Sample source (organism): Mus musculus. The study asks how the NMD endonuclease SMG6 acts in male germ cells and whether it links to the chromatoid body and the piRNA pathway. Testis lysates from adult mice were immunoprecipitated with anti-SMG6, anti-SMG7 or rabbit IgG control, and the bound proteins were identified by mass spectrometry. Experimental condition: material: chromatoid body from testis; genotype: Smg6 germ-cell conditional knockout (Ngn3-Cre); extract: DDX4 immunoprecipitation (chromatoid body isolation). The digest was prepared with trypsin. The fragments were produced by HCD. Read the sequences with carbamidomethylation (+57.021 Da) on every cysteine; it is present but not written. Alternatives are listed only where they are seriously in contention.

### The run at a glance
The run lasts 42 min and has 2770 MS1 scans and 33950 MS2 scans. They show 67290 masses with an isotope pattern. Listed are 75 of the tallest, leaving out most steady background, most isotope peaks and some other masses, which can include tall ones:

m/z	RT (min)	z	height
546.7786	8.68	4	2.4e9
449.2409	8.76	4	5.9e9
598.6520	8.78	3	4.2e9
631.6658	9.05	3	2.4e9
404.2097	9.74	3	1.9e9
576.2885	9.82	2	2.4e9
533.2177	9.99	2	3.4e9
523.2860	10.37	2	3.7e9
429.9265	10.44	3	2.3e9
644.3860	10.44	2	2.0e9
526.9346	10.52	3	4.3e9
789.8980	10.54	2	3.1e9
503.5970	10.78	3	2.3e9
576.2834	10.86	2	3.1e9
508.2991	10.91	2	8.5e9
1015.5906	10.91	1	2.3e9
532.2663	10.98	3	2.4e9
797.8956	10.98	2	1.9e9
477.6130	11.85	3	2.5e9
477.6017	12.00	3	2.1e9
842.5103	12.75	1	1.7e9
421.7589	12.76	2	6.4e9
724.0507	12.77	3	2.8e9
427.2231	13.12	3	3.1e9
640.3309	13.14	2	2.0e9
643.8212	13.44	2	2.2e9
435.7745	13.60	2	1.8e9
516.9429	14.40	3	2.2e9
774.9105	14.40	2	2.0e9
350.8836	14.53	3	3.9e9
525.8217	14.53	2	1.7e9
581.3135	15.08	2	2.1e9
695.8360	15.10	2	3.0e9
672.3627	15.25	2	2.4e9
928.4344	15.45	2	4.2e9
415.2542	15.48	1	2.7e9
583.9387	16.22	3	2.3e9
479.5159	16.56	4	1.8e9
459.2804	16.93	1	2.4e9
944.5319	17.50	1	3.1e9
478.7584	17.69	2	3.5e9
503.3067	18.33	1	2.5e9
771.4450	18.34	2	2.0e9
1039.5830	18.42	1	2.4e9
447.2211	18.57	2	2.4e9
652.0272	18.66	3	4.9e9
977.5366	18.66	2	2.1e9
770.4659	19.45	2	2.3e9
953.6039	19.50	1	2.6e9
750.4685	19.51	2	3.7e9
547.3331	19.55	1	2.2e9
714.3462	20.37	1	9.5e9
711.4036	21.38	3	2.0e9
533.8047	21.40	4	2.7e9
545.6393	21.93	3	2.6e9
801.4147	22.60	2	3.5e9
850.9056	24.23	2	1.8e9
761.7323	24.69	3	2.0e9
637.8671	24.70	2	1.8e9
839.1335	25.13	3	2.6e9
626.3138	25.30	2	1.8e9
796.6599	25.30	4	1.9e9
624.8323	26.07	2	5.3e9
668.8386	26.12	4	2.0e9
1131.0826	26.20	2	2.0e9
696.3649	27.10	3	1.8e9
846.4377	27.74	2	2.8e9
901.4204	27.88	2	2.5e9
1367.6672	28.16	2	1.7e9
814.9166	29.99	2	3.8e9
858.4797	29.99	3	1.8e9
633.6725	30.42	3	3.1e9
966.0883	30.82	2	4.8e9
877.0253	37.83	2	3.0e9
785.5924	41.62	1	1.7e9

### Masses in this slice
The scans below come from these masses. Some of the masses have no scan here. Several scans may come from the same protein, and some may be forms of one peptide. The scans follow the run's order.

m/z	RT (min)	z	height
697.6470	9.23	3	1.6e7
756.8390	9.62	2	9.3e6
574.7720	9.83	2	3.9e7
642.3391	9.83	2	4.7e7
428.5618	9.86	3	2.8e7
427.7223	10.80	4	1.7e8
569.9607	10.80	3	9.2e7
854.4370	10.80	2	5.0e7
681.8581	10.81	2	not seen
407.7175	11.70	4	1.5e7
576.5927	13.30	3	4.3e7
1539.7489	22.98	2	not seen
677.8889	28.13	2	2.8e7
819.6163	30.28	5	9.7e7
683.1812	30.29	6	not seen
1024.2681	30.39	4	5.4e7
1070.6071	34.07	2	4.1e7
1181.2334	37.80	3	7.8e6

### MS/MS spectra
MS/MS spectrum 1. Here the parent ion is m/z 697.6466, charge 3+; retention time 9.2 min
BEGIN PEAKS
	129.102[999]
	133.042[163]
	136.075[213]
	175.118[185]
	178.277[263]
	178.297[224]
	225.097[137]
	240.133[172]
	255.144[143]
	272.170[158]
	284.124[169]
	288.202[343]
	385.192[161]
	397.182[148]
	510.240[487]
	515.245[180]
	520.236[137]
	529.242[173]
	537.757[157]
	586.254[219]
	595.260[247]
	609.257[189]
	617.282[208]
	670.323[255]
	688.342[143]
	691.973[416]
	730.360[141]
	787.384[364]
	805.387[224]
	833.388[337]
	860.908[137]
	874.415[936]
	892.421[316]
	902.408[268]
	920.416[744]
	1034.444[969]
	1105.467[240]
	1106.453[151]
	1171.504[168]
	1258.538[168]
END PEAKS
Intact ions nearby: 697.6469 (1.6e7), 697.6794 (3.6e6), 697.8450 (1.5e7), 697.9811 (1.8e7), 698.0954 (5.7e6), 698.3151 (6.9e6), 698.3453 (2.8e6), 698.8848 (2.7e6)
Possible peptides:
- RGGNPSTYSHCSGLCANPR: firm
Matched peaks:
133.042  imm C(cam)
136.075  imm Y
175.118  y1+
225.097  internal SH
255.144  y2-NH3+
272.170  y2+
385.192  b4+
520.236  b10-H2O++
529.242  b10++
586.254  y10++
609.257  b11++
617.282  y5+
670.323  b7+
691.973  parent-NH3+++
730.360  y6+
787.384  y7+
805.387  a8+
833.388  b8+
874.415  y8+
892.421  a9+
902.408  b9-H2O+
920.416  b9+
1034.444  y9+
1171.504  y10+
1258.538  y11+

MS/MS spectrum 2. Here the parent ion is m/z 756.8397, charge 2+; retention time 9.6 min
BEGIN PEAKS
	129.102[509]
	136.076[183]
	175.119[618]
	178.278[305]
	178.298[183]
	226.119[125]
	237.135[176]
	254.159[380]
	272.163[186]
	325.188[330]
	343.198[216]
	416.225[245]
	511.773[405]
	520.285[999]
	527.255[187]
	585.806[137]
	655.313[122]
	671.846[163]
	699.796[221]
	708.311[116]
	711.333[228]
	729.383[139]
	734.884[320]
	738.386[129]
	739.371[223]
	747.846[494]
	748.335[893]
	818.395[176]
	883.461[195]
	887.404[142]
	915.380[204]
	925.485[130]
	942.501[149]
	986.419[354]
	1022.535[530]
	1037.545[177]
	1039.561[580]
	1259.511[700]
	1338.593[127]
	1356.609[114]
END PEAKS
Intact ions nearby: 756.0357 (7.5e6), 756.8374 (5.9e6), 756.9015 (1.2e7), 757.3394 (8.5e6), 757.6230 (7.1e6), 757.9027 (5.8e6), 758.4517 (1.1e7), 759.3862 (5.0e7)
Possible peptides:
- PRGSEAGYCCLSR: firm
Matched peaks:
136.076  imm Y
175.119  y1+
237.135  b2-NH3+
254.159  b2+
527.255  b5+
655.313  b7+
699.796  y12-NH3++
708.311  y12++
915.380  y7+
986.419  y8+
1259.511  y11+

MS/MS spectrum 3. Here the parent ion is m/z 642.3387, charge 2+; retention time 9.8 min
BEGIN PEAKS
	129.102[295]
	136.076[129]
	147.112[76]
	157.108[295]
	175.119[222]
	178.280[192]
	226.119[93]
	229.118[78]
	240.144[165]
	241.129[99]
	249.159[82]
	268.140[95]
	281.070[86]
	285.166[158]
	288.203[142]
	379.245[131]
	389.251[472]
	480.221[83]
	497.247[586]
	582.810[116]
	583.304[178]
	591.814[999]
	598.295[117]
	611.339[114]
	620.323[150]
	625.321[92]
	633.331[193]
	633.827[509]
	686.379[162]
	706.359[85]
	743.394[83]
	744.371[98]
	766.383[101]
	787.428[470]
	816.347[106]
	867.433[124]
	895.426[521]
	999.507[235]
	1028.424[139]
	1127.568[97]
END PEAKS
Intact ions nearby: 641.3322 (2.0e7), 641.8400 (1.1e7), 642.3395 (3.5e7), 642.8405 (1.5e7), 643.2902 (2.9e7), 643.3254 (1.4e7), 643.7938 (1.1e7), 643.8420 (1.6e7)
Possible peptides:
- RQPDTPAELRT: firm
Matched peaks:
226.119  internal QP
268.140  b2-NH3+
285.166  b2+
389.251  y3+
480.221  b4-NH3+
497.247  b4+
582.810  b10++
598.295  b5+
633.331  parent-H2O++
633.827  parent-NH3++
686.379  y6+
766.383  b7+
787.428  y7+
867.433  a8+
895.426  b8+
999.507  y9+
1127.568  y10+

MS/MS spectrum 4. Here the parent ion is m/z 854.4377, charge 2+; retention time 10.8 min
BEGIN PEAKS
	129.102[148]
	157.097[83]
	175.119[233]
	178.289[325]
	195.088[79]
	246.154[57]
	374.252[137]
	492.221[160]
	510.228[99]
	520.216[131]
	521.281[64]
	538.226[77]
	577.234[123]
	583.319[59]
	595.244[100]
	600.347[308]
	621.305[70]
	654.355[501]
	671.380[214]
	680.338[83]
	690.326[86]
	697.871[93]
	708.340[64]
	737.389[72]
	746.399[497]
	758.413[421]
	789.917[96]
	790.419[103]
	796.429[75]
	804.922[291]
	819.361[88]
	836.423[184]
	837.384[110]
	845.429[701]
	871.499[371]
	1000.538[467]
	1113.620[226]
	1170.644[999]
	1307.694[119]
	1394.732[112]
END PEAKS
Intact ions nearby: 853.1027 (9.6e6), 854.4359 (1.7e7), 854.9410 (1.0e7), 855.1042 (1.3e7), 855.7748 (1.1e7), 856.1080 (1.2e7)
Possible peptides:
- ESPSHGLELSAPEKAR: firm
Matched peaks:
175.119  y1+
195.088  internal HG
246.154  y2+
374.252  y3+
510.228  a5+
520.216  b5-H2O+
538.226  b5+
577.234  b6-H2O+
583.319  y5-NH3+
595.244  b6+
600.347  y5+
654.355  y12++
671.380  y6+
680.338  a7+
690.326  b7-H2O+
697.871  y13++
708.340  b7+
737.389  y14-H2O++
746.399  y14++
758.413  y7+
789.917  y15++
790.419  y15++ isotope
819.361  b8-H2O+
837.384  b8+
845.429  parent-H2O++
871.499  y8+
1000.538  y9+
1113.620  y10+
1170.644  y11+
1307.694  y12+
1394.732  y13+

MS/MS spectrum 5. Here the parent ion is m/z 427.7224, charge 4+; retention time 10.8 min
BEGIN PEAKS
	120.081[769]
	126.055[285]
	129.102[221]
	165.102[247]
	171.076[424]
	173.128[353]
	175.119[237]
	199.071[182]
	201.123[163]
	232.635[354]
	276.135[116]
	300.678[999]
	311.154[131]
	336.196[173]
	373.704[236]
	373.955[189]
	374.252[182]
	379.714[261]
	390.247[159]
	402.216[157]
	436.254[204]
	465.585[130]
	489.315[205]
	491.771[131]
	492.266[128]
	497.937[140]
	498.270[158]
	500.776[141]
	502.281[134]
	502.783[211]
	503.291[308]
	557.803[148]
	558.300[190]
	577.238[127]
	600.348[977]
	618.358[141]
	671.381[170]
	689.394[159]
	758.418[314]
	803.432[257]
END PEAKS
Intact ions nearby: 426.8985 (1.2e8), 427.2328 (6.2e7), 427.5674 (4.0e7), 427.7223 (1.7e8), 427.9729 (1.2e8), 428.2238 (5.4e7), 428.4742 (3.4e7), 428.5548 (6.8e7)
The same neutral mass as scan 4, in a different charge state and at about the same time. Recurring here: scan 4's y1+, y3+, y5+, y6+ and y7+.
Possible peptides:
- ESPSHGLELSAPEKAR: firm
Matched peaks:
173.128  internal LS-CO
175.119  y1+
199.071  b2-H2O+
201.123  internal LS
300.678  y5++
336.196  y6++
373.704  y14++++
373.955  y14++++ isotope
374.252  y3+
379.714  y7++
436.254  y8++
465.585  y13+++
491.771  y9-H2O++
492.266  y9-NH3++
497.937  y14+++
498.270  y14+++ isotope
500.776  y9++
503.291  y4+
577.238  b6-H2O+
600.348  y5+
671.381  y6+
758.418  y7+

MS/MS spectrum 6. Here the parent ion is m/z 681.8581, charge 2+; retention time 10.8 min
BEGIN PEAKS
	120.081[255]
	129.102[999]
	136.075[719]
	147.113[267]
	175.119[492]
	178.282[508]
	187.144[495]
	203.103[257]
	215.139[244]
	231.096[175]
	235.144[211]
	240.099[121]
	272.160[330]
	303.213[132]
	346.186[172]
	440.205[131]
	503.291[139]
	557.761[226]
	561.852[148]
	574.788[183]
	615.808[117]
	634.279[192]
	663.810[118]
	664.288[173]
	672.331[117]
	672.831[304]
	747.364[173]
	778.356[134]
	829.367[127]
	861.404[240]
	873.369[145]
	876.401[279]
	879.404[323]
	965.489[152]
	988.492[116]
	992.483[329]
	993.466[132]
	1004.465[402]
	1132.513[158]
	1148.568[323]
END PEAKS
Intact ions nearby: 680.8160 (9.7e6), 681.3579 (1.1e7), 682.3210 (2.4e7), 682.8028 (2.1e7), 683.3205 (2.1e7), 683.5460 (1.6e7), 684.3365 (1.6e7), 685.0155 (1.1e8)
Possible peptides:
- TLGVITCDKEAR: firm
Matched peaks:
175.119  y1+
187.144  a2+
215.139  b2+
272.160  b3+
440.205  y7++
503.291  y4+
574.788  y10++
778.356  y6+
861.404  y7-H2O+
879.404  y7+
992.483  y8+
1148.568  y10+

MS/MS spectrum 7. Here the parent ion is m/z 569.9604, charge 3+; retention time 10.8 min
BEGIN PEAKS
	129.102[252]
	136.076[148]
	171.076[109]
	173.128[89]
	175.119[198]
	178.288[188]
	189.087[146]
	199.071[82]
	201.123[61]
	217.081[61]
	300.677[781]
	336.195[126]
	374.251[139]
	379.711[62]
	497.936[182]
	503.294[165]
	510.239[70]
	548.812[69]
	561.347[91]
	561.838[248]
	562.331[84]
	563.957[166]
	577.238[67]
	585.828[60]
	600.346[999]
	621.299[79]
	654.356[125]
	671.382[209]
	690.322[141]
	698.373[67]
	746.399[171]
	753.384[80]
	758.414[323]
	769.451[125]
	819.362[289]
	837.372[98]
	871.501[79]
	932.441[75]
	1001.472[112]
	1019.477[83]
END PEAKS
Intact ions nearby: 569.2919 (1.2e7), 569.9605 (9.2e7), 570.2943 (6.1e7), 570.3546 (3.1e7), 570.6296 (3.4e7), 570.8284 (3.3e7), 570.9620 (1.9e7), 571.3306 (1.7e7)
The same neutral mass as scan 5, in a different charge state and at about the same time. Recurring here: scan 5's y4+, y5+, y5++, y6+, y6++, y7+, y7++ and y14+++.
Possible peptides:
- ESPSHGLELSAPEKAR: firm
Matched peaks:
173.128  internal LS-CO
175.119  y1+
189.087  a2+
199.071  b2-H2O+
201.123  internal LS
217.081  b2+
300.677  y5++
336.195  y6++
374.251  y3+
379.711  y7++
497.936  y14+++
503.294  y4+
510.239  b10-H2O++
563.957  parent-H2O+++
577.238  b6-H2O+
585.828  y11++
600.346  y5+
621.299  internal PSHGLE
654.356  y12++
671.382  y6+
690.322  b7-H2O+
746.399  y14++
758.414  y7+
819.362  b8-H2O+
837.372  b8+
871.501  y8+
932.441  b9-H2O+
1019.477  b10-H2O+

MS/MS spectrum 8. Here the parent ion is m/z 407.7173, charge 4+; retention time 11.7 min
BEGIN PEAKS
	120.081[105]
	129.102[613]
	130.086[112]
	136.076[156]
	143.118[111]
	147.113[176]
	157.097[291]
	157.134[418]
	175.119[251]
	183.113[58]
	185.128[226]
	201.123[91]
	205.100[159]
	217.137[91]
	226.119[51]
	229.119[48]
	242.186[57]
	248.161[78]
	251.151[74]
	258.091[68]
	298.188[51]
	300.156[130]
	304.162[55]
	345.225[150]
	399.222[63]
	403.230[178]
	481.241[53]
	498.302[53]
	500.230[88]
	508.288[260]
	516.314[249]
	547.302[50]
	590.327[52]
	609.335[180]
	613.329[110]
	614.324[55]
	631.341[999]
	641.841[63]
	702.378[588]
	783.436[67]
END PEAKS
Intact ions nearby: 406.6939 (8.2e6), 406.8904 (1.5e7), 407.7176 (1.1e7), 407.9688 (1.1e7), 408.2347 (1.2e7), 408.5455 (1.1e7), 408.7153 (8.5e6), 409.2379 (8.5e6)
Possible peptides:
- TMLKENQGLDHLTK: good
Matched peaks:
129.102  y1-H2O+
130.086  y1-NH3+
147.113  y1+
205.100  a2+
248.161  y2+
498.302  y4+
613.329  y5+
641.841  y11++
783.436  y7+

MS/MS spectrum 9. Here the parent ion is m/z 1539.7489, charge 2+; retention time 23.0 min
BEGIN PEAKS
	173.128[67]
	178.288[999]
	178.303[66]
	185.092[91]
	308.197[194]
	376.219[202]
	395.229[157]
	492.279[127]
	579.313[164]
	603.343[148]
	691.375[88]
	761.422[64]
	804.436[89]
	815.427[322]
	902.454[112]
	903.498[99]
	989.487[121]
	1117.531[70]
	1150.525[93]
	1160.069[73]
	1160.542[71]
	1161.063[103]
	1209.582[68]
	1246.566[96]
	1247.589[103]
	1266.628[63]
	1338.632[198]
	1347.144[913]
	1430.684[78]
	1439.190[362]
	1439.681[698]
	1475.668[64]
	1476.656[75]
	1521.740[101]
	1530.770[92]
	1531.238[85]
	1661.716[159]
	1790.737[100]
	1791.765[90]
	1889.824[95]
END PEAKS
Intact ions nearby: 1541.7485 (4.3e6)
Possible peptides:
- TVPSPPISPQALVEGENDEQSSPDQVSAAK at M+1: good
Matched peaks:
173.128  a2+
185.092  internal PS
308.197  internal PPI
376.219  y4+
395.229  internal SPPI
492.279  internal PSPPI
579.313  b6+
603.343  y6+
761.422  b8-H2O+
815.427  y8+
902.454  y9+
989.487  y10+
1117.531  y11+
1338.632  y26-NH3++
1347.144  y26++
1430.684  y28-NH3++
1439.190  y28++
1439.681  y28++ isotope
1475.668  y14+
1661.716  y16+
1790.737  y17+
1889.824  y18+

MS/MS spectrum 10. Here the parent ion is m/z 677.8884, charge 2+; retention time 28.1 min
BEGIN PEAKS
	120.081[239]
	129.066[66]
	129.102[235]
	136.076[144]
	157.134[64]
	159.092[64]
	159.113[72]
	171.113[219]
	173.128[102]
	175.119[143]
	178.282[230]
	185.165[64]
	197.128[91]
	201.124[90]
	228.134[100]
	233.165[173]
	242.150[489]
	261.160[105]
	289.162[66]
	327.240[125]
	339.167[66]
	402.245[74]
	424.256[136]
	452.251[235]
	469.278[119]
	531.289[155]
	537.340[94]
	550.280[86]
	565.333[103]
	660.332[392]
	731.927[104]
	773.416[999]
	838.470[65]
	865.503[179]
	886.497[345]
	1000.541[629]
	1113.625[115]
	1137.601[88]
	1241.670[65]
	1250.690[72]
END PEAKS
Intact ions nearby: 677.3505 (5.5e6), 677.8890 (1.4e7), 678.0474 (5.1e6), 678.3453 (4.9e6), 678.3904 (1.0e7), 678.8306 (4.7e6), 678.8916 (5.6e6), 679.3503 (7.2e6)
Possible peptides:
- LGALNILEEINR: firm
Matched peaks:
129.066  internal GA
171.113  b2+
175.119  y1+
228.134  internal LN
242.150  b3+
289.162  y2+
402.245  y3+
452.251  b5-NH3+
469.278  b5+
531.289  y4+
565.333  b6-NH3+
660.332  y5+
773.416  y6+
886.497  y7+
1000.541  y8+
1113.625  y9+

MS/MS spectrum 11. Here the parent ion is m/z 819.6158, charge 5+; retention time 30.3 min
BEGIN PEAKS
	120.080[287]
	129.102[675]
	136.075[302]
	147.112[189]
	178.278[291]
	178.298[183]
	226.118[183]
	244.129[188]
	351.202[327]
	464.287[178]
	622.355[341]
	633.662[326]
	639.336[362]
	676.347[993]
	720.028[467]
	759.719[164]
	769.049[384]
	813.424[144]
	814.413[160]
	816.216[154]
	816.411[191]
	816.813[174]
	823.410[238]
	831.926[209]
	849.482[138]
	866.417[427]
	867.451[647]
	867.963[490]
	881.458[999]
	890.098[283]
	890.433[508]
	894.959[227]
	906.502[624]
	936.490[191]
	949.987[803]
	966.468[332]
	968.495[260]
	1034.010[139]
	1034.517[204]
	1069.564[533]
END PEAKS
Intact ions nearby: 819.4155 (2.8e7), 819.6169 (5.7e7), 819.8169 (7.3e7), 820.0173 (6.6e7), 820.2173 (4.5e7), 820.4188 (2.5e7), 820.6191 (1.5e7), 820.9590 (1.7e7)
Possible peptides:
- LRLEPFCTQRPYTVHQMFYEALDKYGNLSALGFK at M+1: good
Matched peaks:
120.080  imm F
129.102  y1-H2O+
136.075  imm Y
147.112  y1+
244.129  internal DK
351.202  y3+
464.287  y4+
622.355  y6+
633.662  b15+++
676.347  b16+++
720.028  b17+++
769.049  b18+++
813.424  y15++
823.410  b19+++
831.926  b13++
849.482  y8+
866.417  b20+++
881.458  b14++
890.098  b21+++
890.433  b21+++ isotope
894.959  y16++
906.502  y9+
949.987  b15++
968.495  y17++
1034.010  y18++
1034.517  y18++ isotope
1069.564  y10+

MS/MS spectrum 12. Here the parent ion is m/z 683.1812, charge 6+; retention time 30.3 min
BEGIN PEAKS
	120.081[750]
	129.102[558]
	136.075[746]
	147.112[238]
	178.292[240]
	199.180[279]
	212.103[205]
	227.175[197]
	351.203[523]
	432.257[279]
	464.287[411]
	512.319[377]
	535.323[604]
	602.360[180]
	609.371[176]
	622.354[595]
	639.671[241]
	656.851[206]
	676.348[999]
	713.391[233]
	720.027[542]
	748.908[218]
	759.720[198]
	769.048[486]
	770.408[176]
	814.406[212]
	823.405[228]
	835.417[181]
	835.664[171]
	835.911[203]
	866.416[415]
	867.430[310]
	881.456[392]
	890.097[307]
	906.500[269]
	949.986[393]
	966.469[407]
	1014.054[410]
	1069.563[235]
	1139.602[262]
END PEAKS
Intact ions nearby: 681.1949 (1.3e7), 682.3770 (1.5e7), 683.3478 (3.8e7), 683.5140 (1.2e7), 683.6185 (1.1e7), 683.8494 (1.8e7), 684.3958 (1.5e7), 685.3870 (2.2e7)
Possible peptides:
- LRLEPFCTQRPYTVHQMFYEALDKYGNLSALGFK at M+1: firm
Matched peaks:
120.081  imm F
129.102  y1-H2O+
136.075  imm Y
147.112  y1+
351.203  y3+
464.287  y4+
512.319  b4+
535.323  y5+
609.371  b5+
622.354  y6+
656.851  y12++
676.348  b16+++
713.391  y13++
720.027  b17+++
748.908  y14++
769.048  b18+++
823.405  b19+++
866.416  b20+++
881.456  b14++
890.097  b21+++
906.500  y9+
949.986  b15++
1069.563  y10+

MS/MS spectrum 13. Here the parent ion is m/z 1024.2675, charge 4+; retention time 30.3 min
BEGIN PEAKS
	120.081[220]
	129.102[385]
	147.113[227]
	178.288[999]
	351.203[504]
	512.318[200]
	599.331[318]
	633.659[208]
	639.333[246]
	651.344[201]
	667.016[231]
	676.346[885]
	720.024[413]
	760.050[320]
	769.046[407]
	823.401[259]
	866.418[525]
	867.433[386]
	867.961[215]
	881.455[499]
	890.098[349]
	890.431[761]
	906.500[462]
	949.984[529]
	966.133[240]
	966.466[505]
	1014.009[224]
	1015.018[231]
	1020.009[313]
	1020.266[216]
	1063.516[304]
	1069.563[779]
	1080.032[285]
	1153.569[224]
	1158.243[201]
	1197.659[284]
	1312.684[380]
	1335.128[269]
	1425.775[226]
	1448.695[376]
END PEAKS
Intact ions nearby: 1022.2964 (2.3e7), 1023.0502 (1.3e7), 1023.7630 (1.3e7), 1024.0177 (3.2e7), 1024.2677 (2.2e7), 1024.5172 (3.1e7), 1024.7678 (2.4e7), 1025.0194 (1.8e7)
Possible peptides:
- LRLEPFCTQRPYTVHQMFYEALDKYGNLSALGFK at M+1: good
Matched peaks:
120.081  imm F
129.102  y1-H2O+
147.113  y1+
351.203  y3+
512.318  b4+
599.331  y11++
633.659  b15+++
651.344  b10++
676.346  b16+++
720.024  b17+++
769.046  b18+++
823.401  b19+++
866.418  b20+++
881.455  b14++
890.098  b21+++
890.431  b21+++ isotope
906.500  y9+
949.984  b15++
966.133  b23+++
966.466  b23+++ isotope
1014.009  b16++
1069.563  y10+
1197.659  y11+
1312.684  y12+
1425.775  y13+
1448.695  b23++

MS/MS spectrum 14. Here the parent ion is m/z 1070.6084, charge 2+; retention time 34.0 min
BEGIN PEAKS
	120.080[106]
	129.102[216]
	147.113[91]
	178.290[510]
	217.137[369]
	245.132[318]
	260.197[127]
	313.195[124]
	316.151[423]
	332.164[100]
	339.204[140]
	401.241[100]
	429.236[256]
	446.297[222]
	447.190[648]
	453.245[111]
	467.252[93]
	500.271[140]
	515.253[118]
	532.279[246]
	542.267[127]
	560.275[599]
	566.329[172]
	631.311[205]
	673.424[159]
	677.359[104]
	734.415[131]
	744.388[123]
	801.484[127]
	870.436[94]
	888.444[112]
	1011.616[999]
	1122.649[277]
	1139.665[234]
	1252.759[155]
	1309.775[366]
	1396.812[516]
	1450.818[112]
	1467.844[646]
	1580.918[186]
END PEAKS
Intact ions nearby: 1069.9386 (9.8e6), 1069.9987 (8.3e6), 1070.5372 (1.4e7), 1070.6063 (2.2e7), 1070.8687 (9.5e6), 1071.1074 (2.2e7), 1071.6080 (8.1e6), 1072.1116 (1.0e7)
Possible peptides:
- MISDLIASGIQPLQNLSVLK: firm
Matched peaks:
129.102  y1-H2O+
147.113  y1+
217.137  a2+
245.132  b2+
260.197  y2+
316.151  internal ISD
332.164  b3+
339.204  internal IQP
429.236  internal ISDL
446.297  y4+
447.190  b4+
453.245  internal PLQN
532.279  a5+
542.267  b5-H2O+
560.275  b5+
566.329  internal PLQNL
673.424  y6+
744.388  b7+
801.484  y7+
870.436  b9-H2O+
888.444  b9+
1011.616  y9+
1122.649  y10-NH3+
1139.665  y10+
1252.759  y11+
1309.775  y12+
1396.812  y13+
1450.818  y14-NH3+
1467.844  y14+
1580.918  y15+

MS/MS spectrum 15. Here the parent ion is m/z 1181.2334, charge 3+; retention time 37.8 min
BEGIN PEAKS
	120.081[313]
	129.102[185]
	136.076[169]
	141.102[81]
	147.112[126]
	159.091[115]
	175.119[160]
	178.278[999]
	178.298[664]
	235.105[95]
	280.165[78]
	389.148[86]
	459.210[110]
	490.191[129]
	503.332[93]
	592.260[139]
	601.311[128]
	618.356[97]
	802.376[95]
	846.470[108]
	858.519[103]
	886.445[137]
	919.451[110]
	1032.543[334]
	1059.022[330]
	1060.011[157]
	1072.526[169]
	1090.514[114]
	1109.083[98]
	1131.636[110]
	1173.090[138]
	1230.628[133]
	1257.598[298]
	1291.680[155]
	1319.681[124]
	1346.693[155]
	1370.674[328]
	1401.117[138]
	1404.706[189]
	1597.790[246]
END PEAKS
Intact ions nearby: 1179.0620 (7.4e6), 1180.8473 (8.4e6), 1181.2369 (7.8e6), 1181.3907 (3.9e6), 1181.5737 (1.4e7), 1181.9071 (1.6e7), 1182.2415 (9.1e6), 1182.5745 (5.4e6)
Possible peptides:
- FSGTNVETDFVEVPSQMLENWVWDIDSLRK: good
Matched peaks:
120.081  imm F
129.102  y1-H2O+
147.112  y1+
159.091  imm W
235.105  b2+
490.191  b5-NH3+
503.332  y4+
618.356  y5+
846.470  y7+
1032.543  y8+
1059.022  y17++
1131.636  y9+
1173.090  y19++

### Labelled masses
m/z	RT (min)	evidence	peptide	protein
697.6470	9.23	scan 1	RGGNPSTYSHCSGLCANPR	Kctd19
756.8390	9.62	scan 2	PRGSEAGYCCLSR	Acsbg1
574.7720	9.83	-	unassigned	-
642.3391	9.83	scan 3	RQPDTPAELRT	Gstz1
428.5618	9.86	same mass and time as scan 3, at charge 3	RQPDTPAELRT	Gstz1
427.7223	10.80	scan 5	ESPSHGLELSAPEKAR	Acsbg1
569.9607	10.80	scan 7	ESPSHGLELSAPEKAR	Acsbg1
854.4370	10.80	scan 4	ESPSHGLELSAPEKAR	Acsbg1
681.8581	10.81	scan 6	TLGVITCDKEAR	Armc3
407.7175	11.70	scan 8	TMLKENQGLDHLTK	Armc3
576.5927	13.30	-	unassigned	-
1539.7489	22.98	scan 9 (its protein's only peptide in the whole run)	TVPSPPISPQALVEGENDEQSSPDQVSAAK at M+1	Ubr4 (rests on one peptide)
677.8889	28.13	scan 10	LGALNILEEINR	Armc3
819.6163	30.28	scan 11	LRLEPFCTQRPYTVHQMFYEALDKYGNLSALGFK at M+1	Acsbg1
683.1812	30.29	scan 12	LRLEPFCTQRPYTVHQMFYEALDKYGNLSALGFK at M+1	Acsbg1
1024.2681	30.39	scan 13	LRLEPFCTQRPYTVHQMFYEALDKYGNLSALGFK at M+1	Acsbg1
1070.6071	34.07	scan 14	MISDLIASGIQPLQNLSVLK	Gstz1
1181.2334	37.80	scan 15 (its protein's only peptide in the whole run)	FSGTNVETDFVEVPSQMLENWVWDIDSLRK	Nln (rests on one peptide)

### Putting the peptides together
- Scans 2, 4, 5, 7, 11, 12 and 13: 3 peptides of Long-chain-fatty-acid--CoA ligase ACSBG1 (Acsbg1, Q99PU5). These scans cover residues 2-14, 52-67 and 89-122 of its 721 residues.
- Scans 3 and 14: 2 peptides of Maleylacetoacetate isomerase (Gstz1, Q9WVL0). These scans cover residues 101-120 and 206-216 of its 216 residues.
- Scans 6, 8 and 10: 3 peptides of Armadillo repeat-containing protein 3 (Armc3, A2AU72). These scans cover residues 214-239 and 520-531 of its 881 residues.